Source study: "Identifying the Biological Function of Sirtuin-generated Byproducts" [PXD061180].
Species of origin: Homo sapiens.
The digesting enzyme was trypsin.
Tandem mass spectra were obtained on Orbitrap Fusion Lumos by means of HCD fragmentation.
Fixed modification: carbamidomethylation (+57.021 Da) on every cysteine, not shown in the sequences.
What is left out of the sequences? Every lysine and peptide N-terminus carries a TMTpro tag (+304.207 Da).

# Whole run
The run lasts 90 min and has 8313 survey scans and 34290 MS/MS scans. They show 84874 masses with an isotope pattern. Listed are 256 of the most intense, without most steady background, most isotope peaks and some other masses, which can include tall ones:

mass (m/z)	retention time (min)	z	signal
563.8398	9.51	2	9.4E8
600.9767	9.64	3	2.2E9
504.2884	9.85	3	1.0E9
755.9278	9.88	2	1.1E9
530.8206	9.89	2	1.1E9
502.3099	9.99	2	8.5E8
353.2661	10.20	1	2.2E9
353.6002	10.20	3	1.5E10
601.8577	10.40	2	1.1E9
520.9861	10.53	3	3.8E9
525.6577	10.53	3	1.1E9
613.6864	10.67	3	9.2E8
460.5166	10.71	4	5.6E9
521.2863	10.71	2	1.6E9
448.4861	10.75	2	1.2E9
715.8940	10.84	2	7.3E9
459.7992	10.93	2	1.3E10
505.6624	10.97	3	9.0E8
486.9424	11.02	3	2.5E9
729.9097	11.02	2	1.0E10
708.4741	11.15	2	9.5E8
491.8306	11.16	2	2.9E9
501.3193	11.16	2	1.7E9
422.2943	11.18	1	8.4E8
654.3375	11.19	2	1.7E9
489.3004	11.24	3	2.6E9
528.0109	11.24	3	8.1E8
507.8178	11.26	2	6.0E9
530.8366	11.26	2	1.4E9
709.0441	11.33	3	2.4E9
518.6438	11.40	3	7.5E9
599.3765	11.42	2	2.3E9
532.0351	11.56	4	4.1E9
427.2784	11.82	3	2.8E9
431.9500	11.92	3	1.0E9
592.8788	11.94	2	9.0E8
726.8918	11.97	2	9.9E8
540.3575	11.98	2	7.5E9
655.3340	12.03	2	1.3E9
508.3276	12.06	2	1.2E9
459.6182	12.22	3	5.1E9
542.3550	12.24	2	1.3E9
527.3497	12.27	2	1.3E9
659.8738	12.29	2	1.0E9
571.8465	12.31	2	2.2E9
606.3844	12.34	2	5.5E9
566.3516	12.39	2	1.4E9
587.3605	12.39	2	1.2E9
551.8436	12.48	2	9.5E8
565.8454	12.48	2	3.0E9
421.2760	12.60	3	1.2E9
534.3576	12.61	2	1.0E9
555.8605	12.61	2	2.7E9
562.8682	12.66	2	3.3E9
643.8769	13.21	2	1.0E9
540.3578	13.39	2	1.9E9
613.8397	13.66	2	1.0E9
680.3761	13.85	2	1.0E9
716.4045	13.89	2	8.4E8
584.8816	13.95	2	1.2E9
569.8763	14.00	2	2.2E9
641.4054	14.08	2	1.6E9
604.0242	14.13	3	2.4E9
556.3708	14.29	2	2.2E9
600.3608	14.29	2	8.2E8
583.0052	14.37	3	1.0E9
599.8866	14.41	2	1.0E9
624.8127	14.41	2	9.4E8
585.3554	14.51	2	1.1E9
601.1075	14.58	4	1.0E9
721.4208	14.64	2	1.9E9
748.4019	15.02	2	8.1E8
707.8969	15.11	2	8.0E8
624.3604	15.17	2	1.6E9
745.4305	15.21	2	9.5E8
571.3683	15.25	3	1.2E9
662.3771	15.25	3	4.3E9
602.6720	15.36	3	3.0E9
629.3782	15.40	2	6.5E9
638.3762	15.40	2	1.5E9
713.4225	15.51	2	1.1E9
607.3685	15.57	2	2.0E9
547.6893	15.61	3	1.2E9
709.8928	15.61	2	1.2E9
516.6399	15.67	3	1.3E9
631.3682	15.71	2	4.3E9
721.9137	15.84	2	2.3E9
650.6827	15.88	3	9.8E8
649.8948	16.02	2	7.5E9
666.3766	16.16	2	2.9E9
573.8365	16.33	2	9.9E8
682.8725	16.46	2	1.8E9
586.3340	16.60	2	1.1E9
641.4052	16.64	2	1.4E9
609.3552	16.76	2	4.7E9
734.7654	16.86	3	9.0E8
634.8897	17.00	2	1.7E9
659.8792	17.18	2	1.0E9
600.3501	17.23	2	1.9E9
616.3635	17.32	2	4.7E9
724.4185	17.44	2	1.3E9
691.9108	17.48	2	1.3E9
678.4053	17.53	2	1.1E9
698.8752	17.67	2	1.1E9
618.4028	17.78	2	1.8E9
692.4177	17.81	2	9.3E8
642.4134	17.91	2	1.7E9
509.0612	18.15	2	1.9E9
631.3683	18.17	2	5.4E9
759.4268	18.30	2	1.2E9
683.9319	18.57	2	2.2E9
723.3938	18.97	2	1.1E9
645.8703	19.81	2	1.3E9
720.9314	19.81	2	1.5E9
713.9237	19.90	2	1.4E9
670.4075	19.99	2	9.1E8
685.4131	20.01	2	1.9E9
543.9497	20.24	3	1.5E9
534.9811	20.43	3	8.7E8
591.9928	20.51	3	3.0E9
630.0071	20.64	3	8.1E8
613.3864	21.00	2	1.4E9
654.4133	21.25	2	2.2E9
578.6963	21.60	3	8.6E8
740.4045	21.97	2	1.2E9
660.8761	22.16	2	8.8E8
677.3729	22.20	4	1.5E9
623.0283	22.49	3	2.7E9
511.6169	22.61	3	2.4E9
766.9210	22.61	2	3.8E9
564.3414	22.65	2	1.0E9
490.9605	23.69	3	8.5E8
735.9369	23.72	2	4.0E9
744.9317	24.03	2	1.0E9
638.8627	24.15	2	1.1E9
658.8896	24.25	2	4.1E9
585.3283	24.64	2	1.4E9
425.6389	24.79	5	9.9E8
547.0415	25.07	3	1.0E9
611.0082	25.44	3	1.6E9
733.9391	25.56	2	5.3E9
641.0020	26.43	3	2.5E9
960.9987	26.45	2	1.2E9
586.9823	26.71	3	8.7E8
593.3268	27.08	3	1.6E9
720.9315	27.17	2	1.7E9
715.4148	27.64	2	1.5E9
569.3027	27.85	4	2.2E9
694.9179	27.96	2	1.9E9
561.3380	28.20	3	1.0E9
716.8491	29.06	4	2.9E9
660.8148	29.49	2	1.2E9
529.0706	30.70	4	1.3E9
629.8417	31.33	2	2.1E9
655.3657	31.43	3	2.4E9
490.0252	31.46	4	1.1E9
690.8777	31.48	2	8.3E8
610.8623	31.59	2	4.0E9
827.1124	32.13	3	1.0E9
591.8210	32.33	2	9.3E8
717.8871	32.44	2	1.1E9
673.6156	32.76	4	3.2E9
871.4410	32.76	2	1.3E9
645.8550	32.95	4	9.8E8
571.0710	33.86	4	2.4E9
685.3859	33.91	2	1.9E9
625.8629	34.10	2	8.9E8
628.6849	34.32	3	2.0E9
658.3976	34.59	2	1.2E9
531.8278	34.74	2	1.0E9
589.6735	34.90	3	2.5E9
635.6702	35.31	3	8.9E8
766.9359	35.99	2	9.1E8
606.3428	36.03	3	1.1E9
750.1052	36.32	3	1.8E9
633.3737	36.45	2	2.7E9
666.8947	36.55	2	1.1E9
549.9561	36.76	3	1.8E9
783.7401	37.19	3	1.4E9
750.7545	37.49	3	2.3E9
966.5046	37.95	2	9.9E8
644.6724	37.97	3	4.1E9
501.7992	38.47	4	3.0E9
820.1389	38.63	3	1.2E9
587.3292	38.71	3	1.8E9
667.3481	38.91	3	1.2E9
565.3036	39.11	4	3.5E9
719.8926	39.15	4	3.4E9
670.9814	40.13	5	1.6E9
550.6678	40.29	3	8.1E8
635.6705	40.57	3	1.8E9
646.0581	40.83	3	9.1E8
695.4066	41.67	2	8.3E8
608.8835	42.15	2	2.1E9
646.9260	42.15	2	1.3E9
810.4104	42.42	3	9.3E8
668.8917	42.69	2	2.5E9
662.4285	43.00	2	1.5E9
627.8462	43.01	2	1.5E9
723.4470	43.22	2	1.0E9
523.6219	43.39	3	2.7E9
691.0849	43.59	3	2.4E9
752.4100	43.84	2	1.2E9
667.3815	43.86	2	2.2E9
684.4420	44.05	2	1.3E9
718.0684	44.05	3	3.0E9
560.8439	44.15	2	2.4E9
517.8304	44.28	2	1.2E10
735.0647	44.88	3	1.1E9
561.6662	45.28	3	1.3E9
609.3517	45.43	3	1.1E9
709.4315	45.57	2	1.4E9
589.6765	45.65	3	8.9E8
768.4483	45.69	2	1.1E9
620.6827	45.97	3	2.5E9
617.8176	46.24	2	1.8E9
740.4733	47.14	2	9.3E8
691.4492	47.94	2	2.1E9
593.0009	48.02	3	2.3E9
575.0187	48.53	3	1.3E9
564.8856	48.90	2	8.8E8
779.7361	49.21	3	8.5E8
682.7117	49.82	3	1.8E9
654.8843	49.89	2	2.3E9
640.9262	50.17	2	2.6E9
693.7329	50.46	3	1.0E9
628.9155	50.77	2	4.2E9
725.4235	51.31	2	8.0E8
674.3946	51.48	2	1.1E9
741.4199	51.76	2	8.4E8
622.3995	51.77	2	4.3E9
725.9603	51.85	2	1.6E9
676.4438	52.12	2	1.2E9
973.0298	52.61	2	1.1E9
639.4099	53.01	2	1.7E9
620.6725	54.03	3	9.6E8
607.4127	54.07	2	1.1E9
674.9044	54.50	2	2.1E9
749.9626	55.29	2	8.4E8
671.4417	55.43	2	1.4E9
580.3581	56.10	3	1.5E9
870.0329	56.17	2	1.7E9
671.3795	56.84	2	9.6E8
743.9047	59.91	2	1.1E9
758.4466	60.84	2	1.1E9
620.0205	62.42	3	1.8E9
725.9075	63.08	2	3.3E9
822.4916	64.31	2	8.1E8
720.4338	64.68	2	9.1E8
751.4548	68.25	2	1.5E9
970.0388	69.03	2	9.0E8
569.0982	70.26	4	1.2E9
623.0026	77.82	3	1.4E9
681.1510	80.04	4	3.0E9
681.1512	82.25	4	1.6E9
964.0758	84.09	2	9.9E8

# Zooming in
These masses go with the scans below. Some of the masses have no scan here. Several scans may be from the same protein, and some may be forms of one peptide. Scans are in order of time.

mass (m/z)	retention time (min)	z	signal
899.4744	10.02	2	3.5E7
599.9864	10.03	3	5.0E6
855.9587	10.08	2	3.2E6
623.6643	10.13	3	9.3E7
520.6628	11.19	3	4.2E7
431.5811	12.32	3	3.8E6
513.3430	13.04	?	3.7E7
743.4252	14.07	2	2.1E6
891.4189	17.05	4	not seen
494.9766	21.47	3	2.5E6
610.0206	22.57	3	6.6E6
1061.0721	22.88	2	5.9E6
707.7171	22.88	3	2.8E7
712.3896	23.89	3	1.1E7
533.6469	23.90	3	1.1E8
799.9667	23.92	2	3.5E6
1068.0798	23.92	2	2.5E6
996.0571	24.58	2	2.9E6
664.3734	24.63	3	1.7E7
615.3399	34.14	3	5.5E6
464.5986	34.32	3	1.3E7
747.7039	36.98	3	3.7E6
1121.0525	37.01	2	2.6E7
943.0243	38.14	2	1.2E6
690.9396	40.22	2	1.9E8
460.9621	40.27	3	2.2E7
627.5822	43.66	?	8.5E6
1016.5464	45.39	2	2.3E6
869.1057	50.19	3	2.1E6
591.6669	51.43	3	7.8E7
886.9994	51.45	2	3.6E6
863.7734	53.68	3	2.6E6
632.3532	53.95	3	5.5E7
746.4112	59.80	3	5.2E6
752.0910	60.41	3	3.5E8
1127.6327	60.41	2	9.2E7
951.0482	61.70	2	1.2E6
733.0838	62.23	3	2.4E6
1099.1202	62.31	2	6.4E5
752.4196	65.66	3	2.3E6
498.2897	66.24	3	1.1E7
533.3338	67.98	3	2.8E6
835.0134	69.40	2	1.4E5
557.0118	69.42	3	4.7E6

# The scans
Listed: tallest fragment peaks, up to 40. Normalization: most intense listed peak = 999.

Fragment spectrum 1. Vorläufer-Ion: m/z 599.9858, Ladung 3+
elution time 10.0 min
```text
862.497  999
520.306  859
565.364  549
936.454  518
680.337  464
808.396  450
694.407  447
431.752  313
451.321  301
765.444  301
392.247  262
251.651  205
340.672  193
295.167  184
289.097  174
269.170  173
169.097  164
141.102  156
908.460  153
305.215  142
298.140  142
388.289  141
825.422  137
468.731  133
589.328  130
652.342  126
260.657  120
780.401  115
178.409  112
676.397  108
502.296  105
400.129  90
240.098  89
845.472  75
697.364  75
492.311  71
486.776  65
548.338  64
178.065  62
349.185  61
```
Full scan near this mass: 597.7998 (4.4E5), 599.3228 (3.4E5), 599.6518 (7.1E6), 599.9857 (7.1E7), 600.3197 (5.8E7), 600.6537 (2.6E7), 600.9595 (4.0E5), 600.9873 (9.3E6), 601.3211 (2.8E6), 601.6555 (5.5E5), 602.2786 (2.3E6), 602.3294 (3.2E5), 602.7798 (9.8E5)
Peak identities:
- 451.321: y1
- 565.364: y2
- 694.407: y3
- 765.444: y4
- 862.497: y5
- 431.752: y5++
- 392.247: b1
- 520.306: b2
- 680.337: b3
- 808.396: b4
- 936.454: b5
- 548.338: y2-NH3
- 676.397: y3-H2O
- 845.472: y5-NH3
- 486.776: y6-H2O++
- 502.296: b2-H2O
- 492.311: a2
- 652.342: a3
- 780.401: a4
- 908.460: a5
- 141.102: internal PA-CO
- 169.097: internal PA
- 289.097: internal QC
- 298.140: internal PAE
- 305.215: tag ion
Peptide: SQCQQPAENK (99%)
From: Adenylyl cyclase-associated protein 1 (CAP1, Q01518)

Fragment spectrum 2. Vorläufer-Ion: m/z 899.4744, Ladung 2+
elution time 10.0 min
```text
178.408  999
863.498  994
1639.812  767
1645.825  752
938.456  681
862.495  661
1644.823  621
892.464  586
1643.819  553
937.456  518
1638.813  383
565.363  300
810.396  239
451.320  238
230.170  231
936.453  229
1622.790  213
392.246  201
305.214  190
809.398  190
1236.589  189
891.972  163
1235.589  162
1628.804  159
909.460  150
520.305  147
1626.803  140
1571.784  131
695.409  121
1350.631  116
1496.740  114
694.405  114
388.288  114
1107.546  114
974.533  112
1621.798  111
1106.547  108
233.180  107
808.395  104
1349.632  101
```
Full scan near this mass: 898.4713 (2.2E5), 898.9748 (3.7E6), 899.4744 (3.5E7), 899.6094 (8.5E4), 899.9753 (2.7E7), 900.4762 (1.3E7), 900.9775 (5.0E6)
The same neutral mass as scan 1, at another charge and at about the same time. The peaks in common include that scan's b1, b2, b4, b5, y1, y2, y3 and y5.
Peak identities:
- 451.320: y1
- 565.363: y2
- 694.405: y3
- 862.495: y5
- 392.246: b1
- 520.305: b2
- 808.395: b4
- 936.453: b5
- 305.214: tag ion
Peptide: SQCQQPAENK (99%)
From: Adenylyl cyclase-associated protein 1 (CAP1, Q01518)

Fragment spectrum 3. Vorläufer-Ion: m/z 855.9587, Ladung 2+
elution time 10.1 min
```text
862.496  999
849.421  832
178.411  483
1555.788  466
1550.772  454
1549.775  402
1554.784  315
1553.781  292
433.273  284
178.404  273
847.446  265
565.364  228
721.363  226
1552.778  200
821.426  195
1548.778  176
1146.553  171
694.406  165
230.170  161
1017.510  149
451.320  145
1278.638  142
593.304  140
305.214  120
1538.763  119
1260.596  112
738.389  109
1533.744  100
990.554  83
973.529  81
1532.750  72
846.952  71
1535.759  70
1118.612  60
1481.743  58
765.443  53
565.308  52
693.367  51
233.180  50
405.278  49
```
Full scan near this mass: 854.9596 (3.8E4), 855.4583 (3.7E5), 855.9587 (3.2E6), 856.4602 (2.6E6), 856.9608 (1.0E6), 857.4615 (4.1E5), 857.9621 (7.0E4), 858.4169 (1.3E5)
Relative to scan 2, the neutral mass is about 87.03 Da lighter. Shared peaks include that scan's y1, y2, y3 and y5. Moved by the same mass: that scan's b2 to 433.273 (b1 here), b4 to 721.363 (b3 here), b5 to 849.421 (b4 here).
Peak identities:
- 451.320: y1
- 565.364: y2
- 694.406: y3
- 765.443: y4
- 862.496: y5
- 990.554: y6
- 1118.612: y7
- 1278.638: y8
- 433.273: b1
- 593.304: b2
- 721.363: b3
- 849.421: b4
- 1017.510: b6
- 1146.553: b7
- 1260.596: b8
- 973.529: y6-NH3
- 405.278: a1
- 565.308: a2
- 693.367: a3
- 821.426: a4
- 846.952: precursor-H2O++
- 847.446: precursor-NH3++
- 305.214: tag ion
Peptide: QCQQPAENK (99%)
From: Adenylyl cyclase-associated protein 1 (CAP1, Q01518)

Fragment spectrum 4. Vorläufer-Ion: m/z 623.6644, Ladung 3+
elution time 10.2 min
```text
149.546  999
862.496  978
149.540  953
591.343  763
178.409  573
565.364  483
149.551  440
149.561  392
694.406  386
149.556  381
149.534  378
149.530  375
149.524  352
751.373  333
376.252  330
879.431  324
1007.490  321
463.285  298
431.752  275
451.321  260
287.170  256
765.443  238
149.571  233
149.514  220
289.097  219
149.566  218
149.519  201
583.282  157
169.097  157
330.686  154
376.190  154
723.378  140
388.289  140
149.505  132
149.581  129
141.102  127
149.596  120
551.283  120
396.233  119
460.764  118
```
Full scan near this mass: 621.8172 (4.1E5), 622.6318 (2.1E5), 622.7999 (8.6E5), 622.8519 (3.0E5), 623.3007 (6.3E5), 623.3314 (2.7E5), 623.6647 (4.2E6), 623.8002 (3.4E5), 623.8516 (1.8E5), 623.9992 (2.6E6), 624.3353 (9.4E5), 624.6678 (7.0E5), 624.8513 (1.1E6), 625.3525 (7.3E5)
Relative to scan 1, the neutral mass is about 71.04 Da heavier. Shared peaks include scan 1's y1, y2, y3, y4, y5 and y5++. Shifted by that mass: scan 1's b1 to 463.285 (b2 here), b2 to 591.343 (b3 here), b3 to 751.373 (b4 here), b4 to 879.431 (b5 here), b5 to 1007.490 (b6 here).
Peak identities:
- 451.321: y1
- 565.364: y2
- 694.406: y3
- 765.443: y4
- 862.496: y5
- 431.752: y5++
- 376.252: b1
- 463.285: b2
- 591.343: b3
- 751.373: b4
- 879.431: b5
- 1007.490: b6
- 723.378: a4
Peptide: ASQCQQPAENK (99%)
From: Adenylyl cyclase-associated protein 1 (CAP1, Q01518)

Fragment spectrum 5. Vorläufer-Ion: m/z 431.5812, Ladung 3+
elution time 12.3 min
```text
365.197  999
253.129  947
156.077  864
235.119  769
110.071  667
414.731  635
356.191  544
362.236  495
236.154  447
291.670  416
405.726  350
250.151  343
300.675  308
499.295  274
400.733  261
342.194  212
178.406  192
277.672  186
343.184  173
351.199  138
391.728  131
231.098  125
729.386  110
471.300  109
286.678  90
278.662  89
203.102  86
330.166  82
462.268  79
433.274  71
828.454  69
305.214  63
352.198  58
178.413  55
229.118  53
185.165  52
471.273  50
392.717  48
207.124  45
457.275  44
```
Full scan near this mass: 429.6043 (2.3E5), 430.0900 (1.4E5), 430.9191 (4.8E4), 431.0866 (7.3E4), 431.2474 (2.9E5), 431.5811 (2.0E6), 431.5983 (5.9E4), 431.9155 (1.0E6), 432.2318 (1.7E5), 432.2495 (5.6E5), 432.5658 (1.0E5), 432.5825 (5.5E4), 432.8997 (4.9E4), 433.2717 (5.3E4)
Peak identities:
- 156.077: y1
- 253.129: y2
- 352.198: y3
- 362.236: b1
- 499.295: b2
- 250.151: b2++
- 300.675: b3++
- 729.386: b4
- 365.197: b4++
- 828.454: b5
- 414.731: b5++
- 471.273: b6++
- 235.119: y2-H2O
- 291.670: b3-H2O++
- 356.191: b4-H2O++
- 405.726: b5-H2O++
- 462.268: b6-H2O++
- 471.300: a2
- 203.102: internal TE-CO
- 229.118: internal EV
- 231.098: internal TE
- 330.166: internal TEV
- 110.071: imm. H
- 305.214: tag ion
Peptide: GHTEVIVPH (99%)
From: Ubiquitin-like modifier-activating enzyme 6 (UBA6, A0AVT1)

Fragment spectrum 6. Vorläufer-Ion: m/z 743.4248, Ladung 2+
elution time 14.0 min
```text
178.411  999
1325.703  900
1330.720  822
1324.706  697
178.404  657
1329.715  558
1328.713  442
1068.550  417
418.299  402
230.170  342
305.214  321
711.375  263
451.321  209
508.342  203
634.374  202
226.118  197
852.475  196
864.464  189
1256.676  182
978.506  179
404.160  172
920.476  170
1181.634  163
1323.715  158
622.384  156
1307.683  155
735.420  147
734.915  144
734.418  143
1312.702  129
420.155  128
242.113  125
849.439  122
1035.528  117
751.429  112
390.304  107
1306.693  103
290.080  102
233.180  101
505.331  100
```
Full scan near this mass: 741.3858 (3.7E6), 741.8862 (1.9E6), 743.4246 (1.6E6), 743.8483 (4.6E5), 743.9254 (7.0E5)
Peak identities:
- 451.321: y1
- 508.342: y2
- 622.384: y3
- 751.429: y4
- 852.475: y5
- 1068.550: y7
- 418.299: b1
- 505.331: b2
- 634.374: b3
- 735.420: b4
- 864.464: b5
- 978.506: b6
- 1035.528: b7
- 390.304: a1
- 734.418: precursor-H2O++
- 734.915: precursor-NH3++
- 305.214: tag ion
Peptide: LSETENGK (99%)
From: D-aminoacyl-tRNA deacylase 2 (DTD2, Q96FN9)

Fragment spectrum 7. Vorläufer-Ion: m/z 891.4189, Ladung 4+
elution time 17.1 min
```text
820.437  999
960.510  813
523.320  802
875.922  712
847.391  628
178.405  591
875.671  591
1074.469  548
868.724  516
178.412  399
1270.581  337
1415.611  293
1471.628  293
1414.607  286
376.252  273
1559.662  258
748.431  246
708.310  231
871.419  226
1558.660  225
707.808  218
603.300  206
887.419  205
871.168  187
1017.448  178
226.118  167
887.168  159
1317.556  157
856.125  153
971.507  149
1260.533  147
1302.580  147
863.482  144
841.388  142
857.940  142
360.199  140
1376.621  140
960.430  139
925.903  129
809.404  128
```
Peak identities:
- 360.199: y4
- 603.300: y6
- 960.430: y11
- 1017.448: y12
- 1074.469: y13
- 1260.533: y15
- 1317.556: y16
- 1414.607: y17
- 707.808: y17++
- 1471.628: y18
- 1558.660: y19
- 376.252: b1
- 523.320: b2
- 748.431: b4
- 960.510: b6
- 887.419: b24+++
- 887.168: precursor-NH3++++
- 226.118: internal PQ
- 708.310: y17++ M+1
- 1415.611: y17 M+1
- 1559.662: y19 M+1
Peptide: AFPQPDPQRPQM(ox)PGHSGPGGEGGGGGGEGWGAGR (90%)
From: Protein FAM171A2 (FAM171A2, A8MVW0)

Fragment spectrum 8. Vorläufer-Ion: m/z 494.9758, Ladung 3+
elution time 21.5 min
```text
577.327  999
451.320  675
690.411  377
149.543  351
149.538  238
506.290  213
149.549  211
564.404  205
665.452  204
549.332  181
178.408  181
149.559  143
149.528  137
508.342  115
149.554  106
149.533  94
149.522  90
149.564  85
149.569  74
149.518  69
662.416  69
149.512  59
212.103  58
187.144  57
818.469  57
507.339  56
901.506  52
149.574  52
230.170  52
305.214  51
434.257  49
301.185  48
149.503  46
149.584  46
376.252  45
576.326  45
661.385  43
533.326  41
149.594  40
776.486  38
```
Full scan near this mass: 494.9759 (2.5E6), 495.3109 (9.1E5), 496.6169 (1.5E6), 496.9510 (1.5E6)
Peak identities:
- 451.320: y1
- 564.404: y2
- 665.452: y3
- 506.290: b3
- 577.327: b4
- 690.411: b5
- 818.469: b6
- 776.486: y4-NH3
- 901.506: b7-H2O
- 549.332: a4
- 662.416: a5
- 305.214: tag ion
Peptide: GSGAIQTIK (50%); else NSALQTLK (50%)
From: Cyclin-dependent kinase inhibitor 3 (CDKN3, Q16667), if the peptide is right

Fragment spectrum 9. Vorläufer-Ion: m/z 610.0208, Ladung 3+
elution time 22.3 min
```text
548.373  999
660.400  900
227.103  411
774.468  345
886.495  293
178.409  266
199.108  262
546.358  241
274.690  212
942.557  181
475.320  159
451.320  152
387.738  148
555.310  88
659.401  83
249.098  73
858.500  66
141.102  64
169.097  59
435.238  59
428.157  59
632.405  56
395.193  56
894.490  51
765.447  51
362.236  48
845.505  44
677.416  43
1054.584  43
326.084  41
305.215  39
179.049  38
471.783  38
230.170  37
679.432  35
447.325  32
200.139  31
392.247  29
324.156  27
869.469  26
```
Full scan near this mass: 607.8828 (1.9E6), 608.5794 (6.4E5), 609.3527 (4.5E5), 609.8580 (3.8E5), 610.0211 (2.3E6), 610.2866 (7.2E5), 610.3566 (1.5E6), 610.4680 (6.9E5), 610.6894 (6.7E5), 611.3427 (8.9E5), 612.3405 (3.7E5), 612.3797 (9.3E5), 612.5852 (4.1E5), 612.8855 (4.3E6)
Peak identities:
- 451.320: y1
- 548.373: y2
- 274.690: y2++
- 677.416: y3
- 774.468: y4
- 387.738: y4++
- 845.505: y5
- 942.557: y6
- 471.783: y6++
- 362.236: b1
- 475.320: b2
- 546.358: b3
- 660.400: b4
- 886.495: b6
- 1054.584: b8
- 659.401: y3-H2O
- 869.469: b6-NH3
- 447.325: a2
- 632.405: a4
- 858.500: a6
- 141.102: internal PA-CO
- 169.097: internal PA
- 199.108: internal PE-CO
- 227.103: internal PE
- 324.156: internal PEP
- 395.193: internal PEPA
- 305.215: tag ion
Peptide: GLANPEPAPEPK (99%)
From: Protein transport protein Sec16A (SEC16A, O15027)

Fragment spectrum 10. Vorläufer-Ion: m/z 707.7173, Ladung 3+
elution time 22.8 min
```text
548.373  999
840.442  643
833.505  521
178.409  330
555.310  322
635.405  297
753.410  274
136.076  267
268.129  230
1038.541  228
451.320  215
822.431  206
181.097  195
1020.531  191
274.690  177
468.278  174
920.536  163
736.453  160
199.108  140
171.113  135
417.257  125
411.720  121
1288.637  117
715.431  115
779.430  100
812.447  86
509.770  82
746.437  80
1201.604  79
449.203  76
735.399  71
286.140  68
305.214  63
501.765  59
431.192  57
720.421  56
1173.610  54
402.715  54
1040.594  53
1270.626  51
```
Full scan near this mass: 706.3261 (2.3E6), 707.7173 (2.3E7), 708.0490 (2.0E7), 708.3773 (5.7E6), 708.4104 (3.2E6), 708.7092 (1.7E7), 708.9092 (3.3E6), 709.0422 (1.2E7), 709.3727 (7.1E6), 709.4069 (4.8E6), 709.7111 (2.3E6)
Peak identities:
- 451.320: y1
- 548.373: y2
- 274.690: y2++
- 635.405: y3
- 736.453: y4
- 833.505: y5
- 417.257: y5++
- 920.536: y6
- 735.399: y11++
- 468.278: b1
- 555.310: b2
- 753.410: b4
- 840.442: b5
- 1038.541: b7
- 1201.604: b8
- 1288.637: b9
- 822.431: b5-H2O
- 1020.531: b7-H2O
- 1270.626: b9-H2O
- 812.447: a5
- 1173.610: a8
- 171.113: internal PT-CO
- 181.097: internal PT-H2O
- 199.108: internal PT
- 268.129: internal SPT-H2O
- 286.140: internal SPT
- 449.203: internal SPTY
- 136.076: imm. Y
- 305.214: tag ion
Peptide: YSPTSPTYSPTSPK (99%)
From: DNA-directed RNA polymerase II subunit RPB1 (POLR2A, P24928)

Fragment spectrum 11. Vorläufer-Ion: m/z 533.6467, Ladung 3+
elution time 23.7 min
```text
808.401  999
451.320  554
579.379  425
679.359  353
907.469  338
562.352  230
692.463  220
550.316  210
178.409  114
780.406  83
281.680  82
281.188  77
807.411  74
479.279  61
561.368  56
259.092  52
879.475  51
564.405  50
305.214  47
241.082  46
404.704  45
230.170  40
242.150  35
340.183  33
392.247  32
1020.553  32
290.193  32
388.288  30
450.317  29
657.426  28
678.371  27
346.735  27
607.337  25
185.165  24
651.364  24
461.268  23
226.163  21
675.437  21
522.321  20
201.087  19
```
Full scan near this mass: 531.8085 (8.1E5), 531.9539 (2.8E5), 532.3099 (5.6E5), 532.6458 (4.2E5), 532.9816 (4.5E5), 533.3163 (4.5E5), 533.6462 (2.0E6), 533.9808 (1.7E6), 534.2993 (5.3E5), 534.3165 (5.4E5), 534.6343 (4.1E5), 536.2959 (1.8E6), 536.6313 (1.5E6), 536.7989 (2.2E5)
Peak identities:
- 451.320: y1
- 226.163: y1++
- 579.379: y2
- 290.193: y2++
- 692.463: y3
- 346.735: y3++
- 392.247: b1
- 479.279: b2
- 550.316: b3
- 679.359: b4
- 808.401: b5
- 907.469: b6
- 1020.553: b7
- 561.368: y2-H2O
- 562.352: y2-NH3
- 281.680: y2-NH3++
- 675.437: y3-NH3
- 461.268: b2-H2O
- 522.321: a3
- 651.364: a4
- 780.406: a5
- 879.475: a6
- 201.087: internal AE
- 241.082: internal EE-H2O
- 242.150: internal LQ
- 259.092: internal EE
- 305.214: tag ion
Peptide: SSAEEVLQK (99%)
From: Ubiquitin-like modifier-activating enzyme 6 (UBA6, A0AVT1)

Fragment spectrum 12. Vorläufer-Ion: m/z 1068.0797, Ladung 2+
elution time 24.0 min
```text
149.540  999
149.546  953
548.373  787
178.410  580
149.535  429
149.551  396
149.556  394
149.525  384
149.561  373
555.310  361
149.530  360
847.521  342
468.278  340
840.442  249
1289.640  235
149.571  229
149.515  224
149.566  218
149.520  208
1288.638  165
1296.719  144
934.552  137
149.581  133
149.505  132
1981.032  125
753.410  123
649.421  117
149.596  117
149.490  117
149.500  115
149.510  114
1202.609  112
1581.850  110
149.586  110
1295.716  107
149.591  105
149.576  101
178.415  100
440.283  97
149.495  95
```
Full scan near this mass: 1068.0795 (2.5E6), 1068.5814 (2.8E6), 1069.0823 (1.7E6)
Peak identities:
- 548.373: y2
- 649.421: y3
- 847.521: y5
- 934.552: y6
- 1295.716: y9
- 468.278: b1
- 555.310: b2
- 753.410: b4
- 840.442: b5
- 1288.638: b9
- 440.283: a1
- 1289.640: b9 M+1
- 1296.719: y9 M+1
Peptide: YSPTSPTYSPTTPK (99%)
From: DNA-directed RNA polymerase II subunit RPB1 (POLR2A, P24928)

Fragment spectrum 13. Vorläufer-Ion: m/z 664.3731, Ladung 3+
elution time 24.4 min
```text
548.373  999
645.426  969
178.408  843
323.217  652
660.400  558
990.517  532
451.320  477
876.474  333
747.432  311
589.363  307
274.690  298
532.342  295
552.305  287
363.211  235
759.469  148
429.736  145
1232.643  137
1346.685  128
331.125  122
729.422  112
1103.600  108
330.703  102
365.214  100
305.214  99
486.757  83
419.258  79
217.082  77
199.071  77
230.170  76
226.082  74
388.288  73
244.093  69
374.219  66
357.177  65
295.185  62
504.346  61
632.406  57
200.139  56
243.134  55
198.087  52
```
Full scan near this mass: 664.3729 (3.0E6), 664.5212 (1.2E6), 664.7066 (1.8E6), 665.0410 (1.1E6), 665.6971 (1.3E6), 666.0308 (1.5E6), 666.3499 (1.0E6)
Peak identities:
- 451.320: y1
- 548.373: y2
- 274.690: y2++
- 645.426: y3
- 323.217: y3++
- 759.469: y4
- 419.258: b2
- 532.342: b3
- 589.363: b4
- 660.400: b5
- 747.432: b6
- 876.474: b7
- 990.517: b8
- 1103.600: b9
- 1232.643: b10
- 1346.685: b11
- 729.422: b6-H2O
- 504.346: a3
- 632.406: a5
- 199.071: internal SE-H2O
- 217.082: internal SE
- 226.082: internal EN-H2O
- 243.134: internal LE
- 244.093: internal EN
- 331.125: internal SEN
- 357.177: internal ENL
- 305.214: tag ion
Peptide: GGIGASENLENPPK (99%)
From: Protein transport protein Sec16A (SEC16A, O15027)

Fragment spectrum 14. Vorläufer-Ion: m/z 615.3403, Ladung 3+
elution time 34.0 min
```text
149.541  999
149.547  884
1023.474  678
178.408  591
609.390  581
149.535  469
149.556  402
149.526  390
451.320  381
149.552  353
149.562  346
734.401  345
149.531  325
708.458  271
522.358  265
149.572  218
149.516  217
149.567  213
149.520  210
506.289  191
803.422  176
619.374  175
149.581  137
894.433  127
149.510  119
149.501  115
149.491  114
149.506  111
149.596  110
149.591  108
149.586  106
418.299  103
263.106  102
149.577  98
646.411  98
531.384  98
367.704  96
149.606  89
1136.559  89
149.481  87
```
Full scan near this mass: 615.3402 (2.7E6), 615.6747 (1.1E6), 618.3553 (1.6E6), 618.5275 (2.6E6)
Peak identities:
- 451.320: y1
- 522.358: y2
- 609.390: y3
- 708.458: y4
- 506.289: b2
- 619.374: b3
- 734.401: b4
- 894.433: b5
- 1023.474: b6
- 1136.559: b7
Peptide: NSLDCEIVSAK (99%)
From: Adenylyl cyclase-associated protein 1 (CAP1, Q01518)

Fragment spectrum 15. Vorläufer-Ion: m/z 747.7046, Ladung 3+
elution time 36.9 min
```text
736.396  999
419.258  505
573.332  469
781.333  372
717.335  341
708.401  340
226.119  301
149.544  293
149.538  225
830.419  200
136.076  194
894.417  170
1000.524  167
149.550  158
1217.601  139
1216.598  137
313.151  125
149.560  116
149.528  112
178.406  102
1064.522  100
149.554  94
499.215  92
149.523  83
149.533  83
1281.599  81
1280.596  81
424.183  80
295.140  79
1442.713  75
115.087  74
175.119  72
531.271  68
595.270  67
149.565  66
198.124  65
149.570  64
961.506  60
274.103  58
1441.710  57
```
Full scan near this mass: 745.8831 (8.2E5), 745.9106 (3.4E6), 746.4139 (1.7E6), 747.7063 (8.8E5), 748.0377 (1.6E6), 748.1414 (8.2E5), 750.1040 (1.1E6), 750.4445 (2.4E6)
Peak identities:
- 175.119: y1
- 595.270: y4
- 781.333: y6
- 894.417: y7
- 1064.522: y9
- 1280.596: y11
- 419.258: b1
- 573.332: b3
- 736.396: b4
- 961.506: b6
- 531.271: y4-CH4SO
- 717.335: y6-CH4SO
- 830.419: y7-CH4SO
- 1000.524: y9-CH4SO
- 1441.710: y13-CH4SO
- 1216.598: b9-H2O
- 708.401: a4
- 198.124: internal PQ-CO
- 226.119: internal PQ
- 274.103: internal SEG
- 295.140: internal PQS-H2O
- 313.151: internal PQS
- 499.215: internal PQSEG
- 136.076: imm. Y
- 1217.601: b9-H2O M+1
- 1281.599: y11 M+1
- 1442.713: y13-CH4SO M+1
Peptide: NPGYPQSEGLLGECM(ox)IR (99%)
From: Endophilin-A2 (SH3GL1, Q99961)

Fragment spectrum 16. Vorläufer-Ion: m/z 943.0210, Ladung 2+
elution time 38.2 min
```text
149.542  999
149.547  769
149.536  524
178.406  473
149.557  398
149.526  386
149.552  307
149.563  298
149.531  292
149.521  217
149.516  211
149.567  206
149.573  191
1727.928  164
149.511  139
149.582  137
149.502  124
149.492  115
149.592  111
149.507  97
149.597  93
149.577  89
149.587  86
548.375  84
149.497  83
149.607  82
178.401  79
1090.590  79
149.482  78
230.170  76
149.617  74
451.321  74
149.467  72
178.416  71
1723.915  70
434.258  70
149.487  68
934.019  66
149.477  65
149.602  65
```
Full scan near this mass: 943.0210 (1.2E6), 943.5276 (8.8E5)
Peak identities: none
Peptide: no confident match

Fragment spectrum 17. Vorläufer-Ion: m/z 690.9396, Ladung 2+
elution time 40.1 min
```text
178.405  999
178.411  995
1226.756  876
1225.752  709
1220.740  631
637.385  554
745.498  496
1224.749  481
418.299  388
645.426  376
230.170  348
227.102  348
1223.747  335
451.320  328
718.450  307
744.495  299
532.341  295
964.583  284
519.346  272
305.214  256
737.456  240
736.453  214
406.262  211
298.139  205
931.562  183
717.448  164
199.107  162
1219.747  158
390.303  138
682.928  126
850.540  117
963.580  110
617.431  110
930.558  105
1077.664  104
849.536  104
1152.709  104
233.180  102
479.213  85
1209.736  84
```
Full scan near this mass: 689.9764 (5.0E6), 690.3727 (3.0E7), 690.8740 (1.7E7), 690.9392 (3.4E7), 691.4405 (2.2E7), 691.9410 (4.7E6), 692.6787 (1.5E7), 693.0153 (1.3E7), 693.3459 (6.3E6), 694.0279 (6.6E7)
Peak identities:
- 451.320: y1
- 637.385: y3
- 736.453: y4
- 849.536: y5
- 963.580: y6
- 418.299: b1
- 532.341: b2
- 645.426: b3
- 744.495: b4
- 930.558: b6
- 390.303: a1
- 617.431: a3
- 305.214: tag ion
Peptide: LNLVGEK (99%)
From: Translation machinery-associated protein 16 (TMA16, Q96EY4)

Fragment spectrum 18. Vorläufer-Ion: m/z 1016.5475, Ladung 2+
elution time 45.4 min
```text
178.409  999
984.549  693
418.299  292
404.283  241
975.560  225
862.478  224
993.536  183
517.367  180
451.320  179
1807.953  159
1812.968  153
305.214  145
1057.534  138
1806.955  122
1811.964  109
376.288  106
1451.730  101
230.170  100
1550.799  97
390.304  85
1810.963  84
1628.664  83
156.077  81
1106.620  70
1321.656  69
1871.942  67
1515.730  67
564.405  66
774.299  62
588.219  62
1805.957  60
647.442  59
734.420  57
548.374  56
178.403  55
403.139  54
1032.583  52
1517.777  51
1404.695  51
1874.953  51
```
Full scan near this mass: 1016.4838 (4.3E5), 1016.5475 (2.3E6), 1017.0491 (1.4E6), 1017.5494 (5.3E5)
Peak identities:
- 451.320: y1
- 564.405: y2
- 1057.534: y6
- 1515.730: y11
- 418.299: b1
- 517.367: b2
- 734.420: b4
- 862.478: b6
- 975.560: b7
- 1032.583: b8
- 1321.656: b10
- 647.442: y3-CH4SO
- 993.536: y6-CH4SO
- 1106.620: y7-CH4SO
- 1451.730: y11-CH4SO
- 1550.799: y12-CH4SO
- 1404.695: b11-CH4SO
- 1517.777: b12-CH4SO
- 390.304: a1
- 984.549: precursor-CH4SO++
- 305.214: tag ion
Peptide: LVGCGAIGCEM(ox)LK (99%)
From: Ubiquitin-like modifier-activating enzyme 6 (UBA6, A0AVT1)

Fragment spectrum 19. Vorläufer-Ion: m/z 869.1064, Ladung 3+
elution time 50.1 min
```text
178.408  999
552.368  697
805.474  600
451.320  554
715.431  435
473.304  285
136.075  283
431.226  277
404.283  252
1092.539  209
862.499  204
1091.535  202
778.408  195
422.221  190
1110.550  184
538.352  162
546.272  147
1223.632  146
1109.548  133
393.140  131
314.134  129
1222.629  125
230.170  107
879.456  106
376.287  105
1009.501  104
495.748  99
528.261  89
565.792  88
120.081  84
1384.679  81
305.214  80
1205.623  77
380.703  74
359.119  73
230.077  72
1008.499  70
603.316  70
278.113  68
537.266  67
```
Peak identities:
- 451.320: y1
- 552.368: y2
- 715.431: y3
- 862.499: y4
- 404.283: b1
- 778.408: b4
- 879.456: b5
- 1008.499: b6
- 1109.548: b7
- 1222.629: b8
- 1091.535: b7-H2O
- 376.287: a1
- 230.077: internal ND
- 278.113: internal YN
- 359.119: internal NDE
- 393.140: internal YND
- 120.081: imm. F
- 136.075: imm. Y
- 305.214: tag ion
- 1092.539: b7-H2O M+1
- 1223.632: b8 M+1
Peptide: VCP(ox)TTETIYNDEFYTK (75%); else other (25%)
From: Ubiquitin-like modifier-activating enzyme 6 (UBA6, A0AVT1), if the peptide is right

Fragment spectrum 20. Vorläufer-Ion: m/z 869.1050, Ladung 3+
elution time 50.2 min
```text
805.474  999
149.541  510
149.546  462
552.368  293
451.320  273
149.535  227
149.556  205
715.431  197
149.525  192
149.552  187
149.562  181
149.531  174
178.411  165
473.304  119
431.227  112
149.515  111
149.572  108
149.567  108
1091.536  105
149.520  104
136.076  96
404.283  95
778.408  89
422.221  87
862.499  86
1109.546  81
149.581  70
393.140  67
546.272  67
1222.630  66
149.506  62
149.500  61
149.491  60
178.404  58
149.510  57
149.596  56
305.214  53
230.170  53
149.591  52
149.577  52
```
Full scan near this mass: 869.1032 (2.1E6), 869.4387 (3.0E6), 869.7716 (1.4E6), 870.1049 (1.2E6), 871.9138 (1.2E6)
Peak identities:
- 451.320: y1
- 552.368: y2
- 715.431: y3
- 862.499: y4
- 404.283: b1
- 778.408: b4
- 1109.546: b7
- 1222.630: b8
- 1091.536: b7-H2O
- 393.140: internal YND
- 136.076: imm. Y
- 305.214: tag ion
Peptide: VCP(ox)TTETIYNDEFYTK (75%); else other (25%)
From: Ubiquitin-like modifier-activating enzyme 6 (UBA6, A0AVT1), if the peptide is right

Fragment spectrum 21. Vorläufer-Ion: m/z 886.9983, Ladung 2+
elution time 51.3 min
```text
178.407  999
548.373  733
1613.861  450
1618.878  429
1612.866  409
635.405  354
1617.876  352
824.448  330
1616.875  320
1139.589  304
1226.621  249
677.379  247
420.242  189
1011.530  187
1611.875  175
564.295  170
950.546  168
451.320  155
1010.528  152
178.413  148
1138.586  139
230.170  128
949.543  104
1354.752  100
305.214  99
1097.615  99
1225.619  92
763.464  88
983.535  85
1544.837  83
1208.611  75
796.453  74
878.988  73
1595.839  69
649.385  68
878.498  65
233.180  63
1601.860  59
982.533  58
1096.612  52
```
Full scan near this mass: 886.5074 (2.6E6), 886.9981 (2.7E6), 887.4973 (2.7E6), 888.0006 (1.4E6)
Peak identities:
- 451.320: y1
- 548.373: y2
- 635.405: y3
- 763.464: y4
- 949.543: y5
- 1096.612: y6
- 420.242: b1
- 564.295: b3
- 677.379: b4
- 824.448: b5
- 1010.528: b6
- 1138.586: b7
- 1225.619: b8
- 649.385: a4
- 796.453: a5
- 982.533: a6
- 305.214: tag ion
- 1011.530: b6 M+1
Peptide: DGSLFWQSPK (99%)
From: Ubiquitin-like modifier-activating enzyme 6 (UBA6, A0AVT1)

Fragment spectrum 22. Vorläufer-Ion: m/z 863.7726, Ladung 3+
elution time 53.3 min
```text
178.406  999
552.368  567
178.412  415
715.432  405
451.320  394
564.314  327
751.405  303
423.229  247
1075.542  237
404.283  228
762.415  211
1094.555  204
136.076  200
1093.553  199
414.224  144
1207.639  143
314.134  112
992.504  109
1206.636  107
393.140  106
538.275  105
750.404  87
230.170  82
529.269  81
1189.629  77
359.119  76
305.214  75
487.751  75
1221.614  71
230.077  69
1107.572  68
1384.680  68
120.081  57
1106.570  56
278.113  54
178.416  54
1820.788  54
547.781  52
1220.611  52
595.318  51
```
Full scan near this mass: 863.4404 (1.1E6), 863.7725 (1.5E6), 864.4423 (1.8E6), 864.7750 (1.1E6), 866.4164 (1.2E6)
Peak identities:
- 451.320: y1
- 552.368: y2
- 715.432: y3
- 1106.570: y6
- 1220.611: y7
- 404.283: b1
- 564.314: b2
- 762.415: b4
- 992.504: b6
- 1093.553: b7
- 1206.636: b8
- 1075.542: b7-H2O
- 230.077: internal ND
- 278.113: internal YN
- 359.119: internal NDE
- 393.140: internal YND
- 120.081: imm. F
- 136.076: imm. Y
- 305.214: tag ion
- 1094.555: b7 M+1
- 1107.572: y6 M+1
- 1207.639: b8 M+1
- 1221.614: y7 M+1
Peptide: VCPTTETIYNDEFYTK (99%)
From: Ubiquitin-like modifier-activating enzyme 6 (UBA6, A0AVT1)

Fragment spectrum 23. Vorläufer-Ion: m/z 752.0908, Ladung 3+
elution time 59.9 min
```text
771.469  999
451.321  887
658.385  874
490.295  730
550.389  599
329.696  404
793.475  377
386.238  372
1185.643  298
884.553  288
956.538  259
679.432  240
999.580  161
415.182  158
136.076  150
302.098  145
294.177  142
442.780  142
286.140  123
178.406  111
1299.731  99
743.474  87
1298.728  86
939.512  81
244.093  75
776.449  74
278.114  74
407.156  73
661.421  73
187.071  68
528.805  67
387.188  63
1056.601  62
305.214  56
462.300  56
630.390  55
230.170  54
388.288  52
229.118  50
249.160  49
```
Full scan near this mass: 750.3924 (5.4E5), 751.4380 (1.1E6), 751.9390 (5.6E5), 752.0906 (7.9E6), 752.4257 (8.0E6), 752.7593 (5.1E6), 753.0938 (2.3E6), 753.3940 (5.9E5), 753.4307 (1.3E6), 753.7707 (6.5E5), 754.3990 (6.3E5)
Peak identities:
- 451.321: y1
- 550.389: y2
- 679.432: y3
- 793.475: y4
- 956.538: y5
- 490.295: b2
- 658.385: b4
- 771.469: b5
- 884.553: b6
- 999.580: b7
- 1056.601: b8
- 1185.643: b9
- 1298.728: b10
- 661.421: y3-H2O
- 776.449: y4-NH3
- 939.512: y5-NH3
- 462.300: a2
- 630.390: a4
- 743.474: a5
- 187.071: internal GE
- 229.118: internal ID
- 244.093: internal NE
- 278.114: internal YN
- 286.140: internal IDG
- 302.098: internal DGE
- 407.156: internal YNE
- 415.182: internal IDGE
- 136.076: imm. Y
- 305.214: tag ion
- 1299.731: b10 M+1
Peptide: GQPAIIDGELYNEVK (99%)
From: Nuclear migration protein nudC (NUDC, Q9Y266)

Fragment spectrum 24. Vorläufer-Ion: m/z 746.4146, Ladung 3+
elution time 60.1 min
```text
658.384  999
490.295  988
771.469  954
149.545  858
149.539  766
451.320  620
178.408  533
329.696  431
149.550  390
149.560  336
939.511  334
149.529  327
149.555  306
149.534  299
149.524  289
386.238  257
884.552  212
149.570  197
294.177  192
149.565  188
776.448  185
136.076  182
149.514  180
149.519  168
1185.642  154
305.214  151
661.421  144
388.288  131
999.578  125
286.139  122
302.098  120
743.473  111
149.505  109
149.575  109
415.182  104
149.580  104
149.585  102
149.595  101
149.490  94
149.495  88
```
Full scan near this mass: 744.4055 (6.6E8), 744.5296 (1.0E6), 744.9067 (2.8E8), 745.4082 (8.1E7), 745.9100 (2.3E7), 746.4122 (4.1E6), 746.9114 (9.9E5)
Compared with scan 23, this peptide measures about 17.03 Da lighter. Recurring here: scan 23's b2, b4, b5, b6, b7, b9 and y1. Moved by the same mass: scan 23's y4 to 776.448, y5 to 939.511.
Peak identities:
- 451.320: y1
- 776.448: y4
- 939.511: y5
- 490.295: b2
- 658.384: b4
- 771.469: b5
- 884.552: b6
- 999.578: b7
- 1185.642: b9
- 661.421: y3-H2O
- 743.473: a5
- 286.139: internal IDG
- 302.098: internal DGE
- 415.182: internal IDGE
- 136.076: imm. Y
- 305.214: tag ion
Peptide: GQPAIIDGELYN(-nh3)EVK (75%); else other (25%)
From: Nuclear migration protein nudC (NUDC, Q9Y266), if the peptide is right

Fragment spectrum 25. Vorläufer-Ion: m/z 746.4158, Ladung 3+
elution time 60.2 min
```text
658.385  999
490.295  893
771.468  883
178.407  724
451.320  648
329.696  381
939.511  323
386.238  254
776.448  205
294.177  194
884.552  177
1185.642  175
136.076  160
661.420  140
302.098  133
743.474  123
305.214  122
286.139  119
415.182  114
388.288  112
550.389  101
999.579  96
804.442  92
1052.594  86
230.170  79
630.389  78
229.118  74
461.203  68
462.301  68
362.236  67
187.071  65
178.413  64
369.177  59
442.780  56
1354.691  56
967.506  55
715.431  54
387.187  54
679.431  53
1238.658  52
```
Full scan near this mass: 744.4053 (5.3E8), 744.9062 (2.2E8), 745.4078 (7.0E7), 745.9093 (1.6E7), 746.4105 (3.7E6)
Against scan 23, this peptide measures about 17.02 Da lighter. The peaks in common include scan 23's b4, b5, b6, b7, b9, y1, y2 and y3. Moved by the same mass: that scan's y4 to 776.448, y5 to 939.511.
Peak identities:
- 451.320: y1
- 550.389: y2
- 679.431: y3
- 776.448: y4
- 939.511: y5
- 1052.594: y6
- 1238.658: y8
- 362.236: b1
- 490.295: b2
- 658.385: b4
- 771.468: b5
- 884.552: b6
- 999.579: b7
- 1185.642: b9
- 661.420: y3-H2O
- 462.301: a2
- 630.389: a4
- 743.474: a5
- 187.071: internal GE
- 229.118: internal ID
- 286.139: internal IDG
- 302.098: internal DGE
- 415.182: internal IDGE
- 136.076: imm. Y
- 305.214: tag ion
Peptide: GQPAIIDGELYN(-nh3)EVK (75%); else other (25%)
From: Nuclear migration protein nudC (NUDC, Q9Y266), if the peptide is right

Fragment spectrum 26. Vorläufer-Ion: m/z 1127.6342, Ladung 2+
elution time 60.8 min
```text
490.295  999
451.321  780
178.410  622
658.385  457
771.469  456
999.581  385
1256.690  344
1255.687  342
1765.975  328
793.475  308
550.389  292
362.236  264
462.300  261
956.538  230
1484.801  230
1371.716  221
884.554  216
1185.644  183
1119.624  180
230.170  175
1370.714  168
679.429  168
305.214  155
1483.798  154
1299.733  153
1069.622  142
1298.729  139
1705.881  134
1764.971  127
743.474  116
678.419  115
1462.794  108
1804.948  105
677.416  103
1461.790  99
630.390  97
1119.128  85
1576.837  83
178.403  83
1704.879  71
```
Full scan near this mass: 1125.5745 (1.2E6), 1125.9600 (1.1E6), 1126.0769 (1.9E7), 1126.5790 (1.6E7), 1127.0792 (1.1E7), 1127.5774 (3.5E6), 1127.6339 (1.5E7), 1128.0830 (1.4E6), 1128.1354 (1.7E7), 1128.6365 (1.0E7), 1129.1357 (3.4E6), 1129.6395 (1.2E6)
The same neutral mass as scan 23, at another charge. Recurring here: scan 23's b7, b9, b10, y1, y2, y3, y4 and y5.
Peak identities:
- 451.321: y1
- 550.389: y2
- 679.429: y3
- 793.475: y4
- 956.538: y5
- 1069.622: y6
- 1255.687: y8
- 1370.714: y9
- 1483.798: y10
- 1764.971: y13
- 362.236: b1
- 490.295: b2
- 658.385: b4
- 771.469: b5
- 884.554: b6
- 999.581: b7
- 1185.644: b9
- 1298.729: b10
- 1461.790: b11
- 1704.879: b13
- 462.300: a2
- 630.390: a4
- 743.474: a5
- 1119.128: precursor-NH3++
- 305.214: tag ion
- 1119.624: precursor-NH3++ M+1
- 1256.690: y8 M+1
- 1299.733: b10 M+1
- 1371.716: y9 M+1
- 1462.794: b11 M+1
- 1484.801: y10 M+1
- 1705.881: b13 M+1
Peptide: GQPAIIDGELYNEVK (99%)
From: Nuclear migration protein nudC (NUDC, Q9Y266)

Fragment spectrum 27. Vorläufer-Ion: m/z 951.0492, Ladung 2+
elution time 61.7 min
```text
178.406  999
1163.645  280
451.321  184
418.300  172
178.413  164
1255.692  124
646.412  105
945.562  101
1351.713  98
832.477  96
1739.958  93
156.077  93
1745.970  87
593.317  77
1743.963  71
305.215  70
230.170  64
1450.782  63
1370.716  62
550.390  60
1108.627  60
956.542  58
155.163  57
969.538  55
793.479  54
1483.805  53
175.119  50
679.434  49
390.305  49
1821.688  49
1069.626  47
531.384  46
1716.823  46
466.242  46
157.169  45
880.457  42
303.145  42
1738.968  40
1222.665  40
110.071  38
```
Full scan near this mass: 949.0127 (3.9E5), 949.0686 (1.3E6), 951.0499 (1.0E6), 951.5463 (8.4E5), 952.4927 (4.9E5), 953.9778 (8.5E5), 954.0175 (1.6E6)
Against scan 23, the neutral mass is about 353.17 Da lighter. Shared peaks include that scan's y1, y2, y3, y4 and y5. Moved by the same mass: that scan's b5 to 418.300 (b1 here), b6 to 531.384 (b2 here), b7 to 646.412 (b3 here), b9 to 832.477 (b5 here), b10 to 945.562 (b6 here).
Peak identities:
- 451.321: y1
- 550.390: y2
- 679.434: y3
- 793.479: y4
- 956.542: y5
- 1069.626: y6
- 1255.692: y8
- 1370.716: y9
- 1483.805: y10
- 418.300: b1
- 531.384: b2
- 646.412: b3
- 832.477: b5
- 945.562: b6
- 1108.627: b7
- 1222.665: b8
- 1351.713: b9
- 1450.782: b10
- 390.305: a1
- 305.215: tag ion
Peptide: IIDGELYNEVK (99%)
From: Nuclear migration protein nudC (NUDC, Q9Y266)

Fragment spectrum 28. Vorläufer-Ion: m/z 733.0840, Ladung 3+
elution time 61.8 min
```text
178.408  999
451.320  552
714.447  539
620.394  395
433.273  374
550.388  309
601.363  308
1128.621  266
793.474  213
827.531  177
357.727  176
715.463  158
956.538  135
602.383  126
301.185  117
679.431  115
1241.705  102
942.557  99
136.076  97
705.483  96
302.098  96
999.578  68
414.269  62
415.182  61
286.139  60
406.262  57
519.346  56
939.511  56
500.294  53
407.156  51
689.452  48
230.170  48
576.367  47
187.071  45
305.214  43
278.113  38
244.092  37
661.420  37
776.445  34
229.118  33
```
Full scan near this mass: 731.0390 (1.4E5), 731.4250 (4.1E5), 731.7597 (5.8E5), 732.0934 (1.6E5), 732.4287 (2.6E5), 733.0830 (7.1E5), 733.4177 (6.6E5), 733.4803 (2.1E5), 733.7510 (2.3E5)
Relative to scan 23, this peptide measures about 57.02 Da lighter. Shared peaks include that scan's y1, y2, y3, y4 and y5. Moved by the same mass: scan 23's b2 to 433.273 (b1 here), b4 to 601.363 (b3 here), b5 to 714.447 (b4 here), b6 to 827.531 (b5 here), b7 to 942.557 (b6 here).
Peak identities:
- 451.320: y1
- 550.388: y2
- 679.431: y3
- 793.474: y4
- 956.538: y5
- 433.273: b1
- 601.363: b3
- 714.447: b4
- 827.531: b5
- 942.557: b6
- 999.578: b7
- 1128.621: b8
- 1241.705: b9
- 661.420: y3-H2O
- 776.445: y4-NH3
- 939.511: y5-NH3
- 187.071: internal GE
- 229.118: internal ID
- 244.092: internal NE
- 278.113: internal YN
- 286.139: internal IDG
- 302.098: internal DGE
- 407.156: internal YNE
- 415.182: internal IDGE
- 136.076: imm. Y
- 305.214: tag ion
Peptide: QPAIIDGELYNEVK (99%)
From: Nuclear migration protein nudC (NUDC, Q9Y266)

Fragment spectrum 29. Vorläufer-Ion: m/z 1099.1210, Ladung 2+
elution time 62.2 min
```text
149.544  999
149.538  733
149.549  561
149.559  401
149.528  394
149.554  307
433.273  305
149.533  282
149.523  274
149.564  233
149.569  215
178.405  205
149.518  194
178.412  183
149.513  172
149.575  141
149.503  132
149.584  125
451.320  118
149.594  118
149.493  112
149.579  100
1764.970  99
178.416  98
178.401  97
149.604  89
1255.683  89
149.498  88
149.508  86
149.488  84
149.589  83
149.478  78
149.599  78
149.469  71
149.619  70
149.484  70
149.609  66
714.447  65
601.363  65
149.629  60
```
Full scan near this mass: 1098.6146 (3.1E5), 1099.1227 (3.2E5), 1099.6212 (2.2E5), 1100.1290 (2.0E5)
The same neutral mass as scan 28, at another charge and at about the same time. Shared peaks include that scan's b1, b3, b4 and y1.
Peak identities:
- 451.320: y1
- 1255.683: y8
- 1764.970: y13
- 433.273: b1
- 601.363: b3
- 714.447: b4
Peptide: QPAIIDGELYNEVK (65%); else other (35%)
From: Nuclear migration protein nudC (NUDC, Q9Y266), if the peptide is right

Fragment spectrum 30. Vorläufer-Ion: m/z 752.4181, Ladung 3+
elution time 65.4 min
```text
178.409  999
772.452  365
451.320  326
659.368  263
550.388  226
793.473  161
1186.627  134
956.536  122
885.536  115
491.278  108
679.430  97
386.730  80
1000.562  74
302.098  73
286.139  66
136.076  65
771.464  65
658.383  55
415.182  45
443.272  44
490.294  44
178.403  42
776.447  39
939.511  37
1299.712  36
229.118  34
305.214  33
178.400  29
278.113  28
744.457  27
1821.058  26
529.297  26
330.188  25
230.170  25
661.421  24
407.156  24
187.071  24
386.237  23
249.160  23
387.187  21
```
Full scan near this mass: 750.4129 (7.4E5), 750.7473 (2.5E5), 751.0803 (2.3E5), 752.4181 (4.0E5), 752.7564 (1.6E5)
Relative to scan 26, this peptide measures about 0.98 Da heavier. Shared peaks include scan 26's y1, y2, y3, y4 and y5. Moved by the same mass: that scan's b2 to 491.278, b4 to 659.368, b5 to 772.452, b6 to 885.536, b7 to 1000.562.
Peak identities:
- 451.320: y1
- 550.388: y2
- 679.430: y3
- 793.473: y4
- 956.536: y5
- 491.278: b2
- 659.368: b4
- 772.452: b5
- 885.536: b6
- 1000.562: b7
- 1186.627: b9
- 1299.712: b10
- 661.421: y3-H2O
- 776.447: y4-NH3
- 939.511: y5-NH3
- 744.457: a5
- 187.071: internal GE
- 229.118: internal ID
- 278.113: internal YN
- 286.139: internal IDG
- 302.098: internal DGE
- 407.156: internal YNE
- 415.182: internal IDGE
- 136.076: imm. Y
- 305.214: tag ion
Peptide: GQ(deam)PAIIDGELYNEVK (95%)
From: Nuclear migration protein nudC (NUDC, Q9Y266)

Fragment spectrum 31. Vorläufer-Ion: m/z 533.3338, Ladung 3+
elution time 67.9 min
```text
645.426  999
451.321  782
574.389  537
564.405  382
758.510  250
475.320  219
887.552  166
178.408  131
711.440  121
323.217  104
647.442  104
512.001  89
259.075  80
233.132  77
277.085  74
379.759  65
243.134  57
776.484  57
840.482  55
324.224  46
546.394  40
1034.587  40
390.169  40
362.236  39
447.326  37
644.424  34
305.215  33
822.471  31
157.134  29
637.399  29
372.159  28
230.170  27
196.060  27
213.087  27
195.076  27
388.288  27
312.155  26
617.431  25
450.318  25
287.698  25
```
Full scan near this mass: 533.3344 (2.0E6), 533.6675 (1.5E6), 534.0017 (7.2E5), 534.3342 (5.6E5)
Peak identities:
- 451.321: y1
- 564.405: y2
- 711.440: y3
- 840.482: y4
- 362.236: b1
- 475.320: b2
- 574.389: b3
- 645.426: b4
- 758.510: b5
- 887.552: b6
- 1034.587: b7
- 647.442: y3-CH4SO
- 776.484: y4-CH4SO
- 822.471: y4-H2O
- 447.326: a2
- 546.394: a3
- 617.431: a4
- 512.001: precursor-CH4SO+++
- 243.134: internal LE
- 259.075: internal EM(ox)-H2O
- 277.085: internal EM(ox)
- 372.159: internal LEM(ox)-H2O
- 390.169: internal LEM(ox)
- 305.215: tag ion
Peptide: GLVALEM(ox)IK (99%)
From: Ubiquitin-like modifier-activating enzyme 6 (UBA6, A0AVT1)

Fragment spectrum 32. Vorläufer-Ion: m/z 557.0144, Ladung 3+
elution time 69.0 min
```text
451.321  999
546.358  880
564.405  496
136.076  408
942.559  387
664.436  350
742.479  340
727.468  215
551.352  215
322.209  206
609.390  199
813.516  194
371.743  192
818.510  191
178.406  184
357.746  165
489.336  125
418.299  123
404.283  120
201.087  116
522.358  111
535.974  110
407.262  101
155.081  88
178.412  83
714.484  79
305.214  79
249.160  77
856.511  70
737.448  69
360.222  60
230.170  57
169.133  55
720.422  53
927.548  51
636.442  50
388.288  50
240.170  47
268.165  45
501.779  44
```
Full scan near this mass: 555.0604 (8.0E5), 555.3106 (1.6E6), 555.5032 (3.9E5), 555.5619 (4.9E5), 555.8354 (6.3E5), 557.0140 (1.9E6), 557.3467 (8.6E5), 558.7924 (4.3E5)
Peak identities:
- 451.321: y1
- 564.405: y2
- 727.468: y3
- 856.511: y4
- 927.548: y5
- 418.299: b1
- 489.336: b2
- 546.358: b3
- 742.479: b5
- 813.516: b6
- 942.559: b7
- 714.484: a5
- 155.081: internal GP
- 201.087: internal AE
- 268.165: internal PVA
- 136.076: imm. Y
- 305.214: tag ion
Peptide: LAGPVAEYLK (90%)
From: Adenylyl cyclase-associated protein 1 (CAP1, Q01518)

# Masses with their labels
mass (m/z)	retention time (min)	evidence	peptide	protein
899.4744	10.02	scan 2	SQCQQPAENK	CAP1
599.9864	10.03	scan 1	SQCQQPAENK	CAP1
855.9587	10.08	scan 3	QCQQPAENK	CAP1
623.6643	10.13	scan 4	ASQCQQPAENK	CAP1
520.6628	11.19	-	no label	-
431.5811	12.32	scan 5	GHTEVIVPH	UBA6
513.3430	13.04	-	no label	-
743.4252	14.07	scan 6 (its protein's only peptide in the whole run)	LSETENGK	DTD2 (rests on one peptide)
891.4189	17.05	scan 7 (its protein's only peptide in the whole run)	AFPQPDPQRPQM(ox)PGHSGPGGEGGGGGGEGWGAGR	FAM171A2 (rests on one peptide)
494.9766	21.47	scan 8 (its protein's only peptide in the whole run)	GSGAIQTIK (uncertain)	CDKN3, if the peptide is right (rests on one peptide)
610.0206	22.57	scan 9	GLANPEPAPEPK	SEC16A
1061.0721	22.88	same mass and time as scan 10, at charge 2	YSPTSPTYSPTSPK	POLR2A
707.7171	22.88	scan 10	YSPTSPTYSPTSPK	POLR2A
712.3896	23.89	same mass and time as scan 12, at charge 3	YSPTSPTYSPTTPK	POLR2A
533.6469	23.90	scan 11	SSAEEVLQK	UBA6
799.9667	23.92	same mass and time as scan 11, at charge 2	SSAEEVLQK	UBA6
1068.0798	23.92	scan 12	YSPTSPTYSPTTPK	POLR2A
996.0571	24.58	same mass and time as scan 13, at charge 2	GGIGASENLENPPK	SEC16A
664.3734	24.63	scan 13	GGIGASENLENPPK	SEC16A
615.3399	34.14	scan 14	NSLDCEIVSAK	CAP1
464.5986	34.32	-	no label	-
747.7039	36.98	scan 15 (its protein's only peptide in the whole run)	NPGYPQSEGLLGECM(ox)IR	SH3GL1 (rests on one peptide)
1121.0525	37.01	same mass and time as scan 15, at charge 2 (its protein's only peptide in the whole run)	NPGYPQSEGLLGECM(ox)IR	SH3GL1 (rests on one peptide)
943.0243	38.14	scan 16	no label	-
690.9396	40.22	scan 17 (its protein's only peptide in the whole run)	LNLVGEK	TMA16 (rests on one peptide)
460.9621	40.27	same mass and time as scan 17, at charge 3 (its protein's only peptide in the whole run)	LNLVGEK	TMA16 (rests on one peptide)
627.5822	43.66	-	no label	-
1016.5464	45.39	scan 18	LVGCGAIGCEM(ox)LK	UBA6
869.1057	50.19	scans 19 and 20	VCP(ox)TTETIYNDEFYTK (uncertain)	UBA6, if the peptide is right
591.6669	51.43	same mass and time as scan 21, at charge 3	DGSLFWQSPK	UBA6
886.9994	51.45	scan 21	DGSLFWQSPK	UBA6
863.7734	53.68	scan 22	VCPTTETIYNDEFYTK	UBA6
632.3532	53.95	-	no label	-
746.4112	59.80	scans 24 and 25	GQPAIIDGELYN(-nh3)EVK (uncertain)	NUDC, if the peptide is right
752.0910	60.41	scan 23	GQPAIIDGELYNEVK	NUDC
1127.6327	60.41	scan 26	GQPAIIDGELYNEVK	NUDC
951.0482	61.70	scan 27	IIDGELYNEVK	NUDC
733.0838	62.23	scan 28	QPAIIDGELYNEVK	NUDC
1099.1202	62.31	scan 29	QPAIIDGELYNEVK (uncertain)	NUDC, if the peptide is right
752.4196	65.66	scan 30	GQ(deam)PAIIDGELYNEVK	NUDC
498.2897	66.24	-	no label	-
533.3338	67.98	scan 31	GLVALEM(ox)IK	UBA6
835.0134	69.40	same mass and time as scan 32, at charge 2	LAGPVAEYLK	CAP1
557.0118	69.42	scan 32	LAGPVAEYLK	CAP1

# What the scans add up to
- Scans 1, 2, 3, 4, 14 and 32: 5 peptides of Adenylyl cyclase-associated protein 1 (CAP1, Q01518). These scans cover residues 51-60, 90-100 and 423-433 of its 475 residues.
- Scans 5, 11, 18, 21, 22 and 31: 6 peptides of Ubiquitin-like modifier-activating enzyme 6 (UBA6, A0AVT1). These scans cover residues 465-477, 545-560, 598-606, 664-672, 730-739 and 903-911 of its 1052 residues. Scans 19 and 20 may belong here too.
- Scans 9 and 13: 2 peptides of Protein transport protein Sec16A (SEC16A, O15027). These scans cover residues 783-796 and 2253-2264 of its 2357 residues.
- Scans 10 and 12: 2 peptides of DNA-directed RNA polymerase II subunit RPB1 (POLR2A, P24928). These scans cover residues 1874-1887 and 1909-1922 of its 1970 residues.
- Scans 23, 26, 27, 28 and 30: 3 peptides of Nuclear migration protein nudC (NUDC, Q9Y266). These scans cover residues 213-227 of its 331 residues. Scans 24, 25 and 29 may belong here too.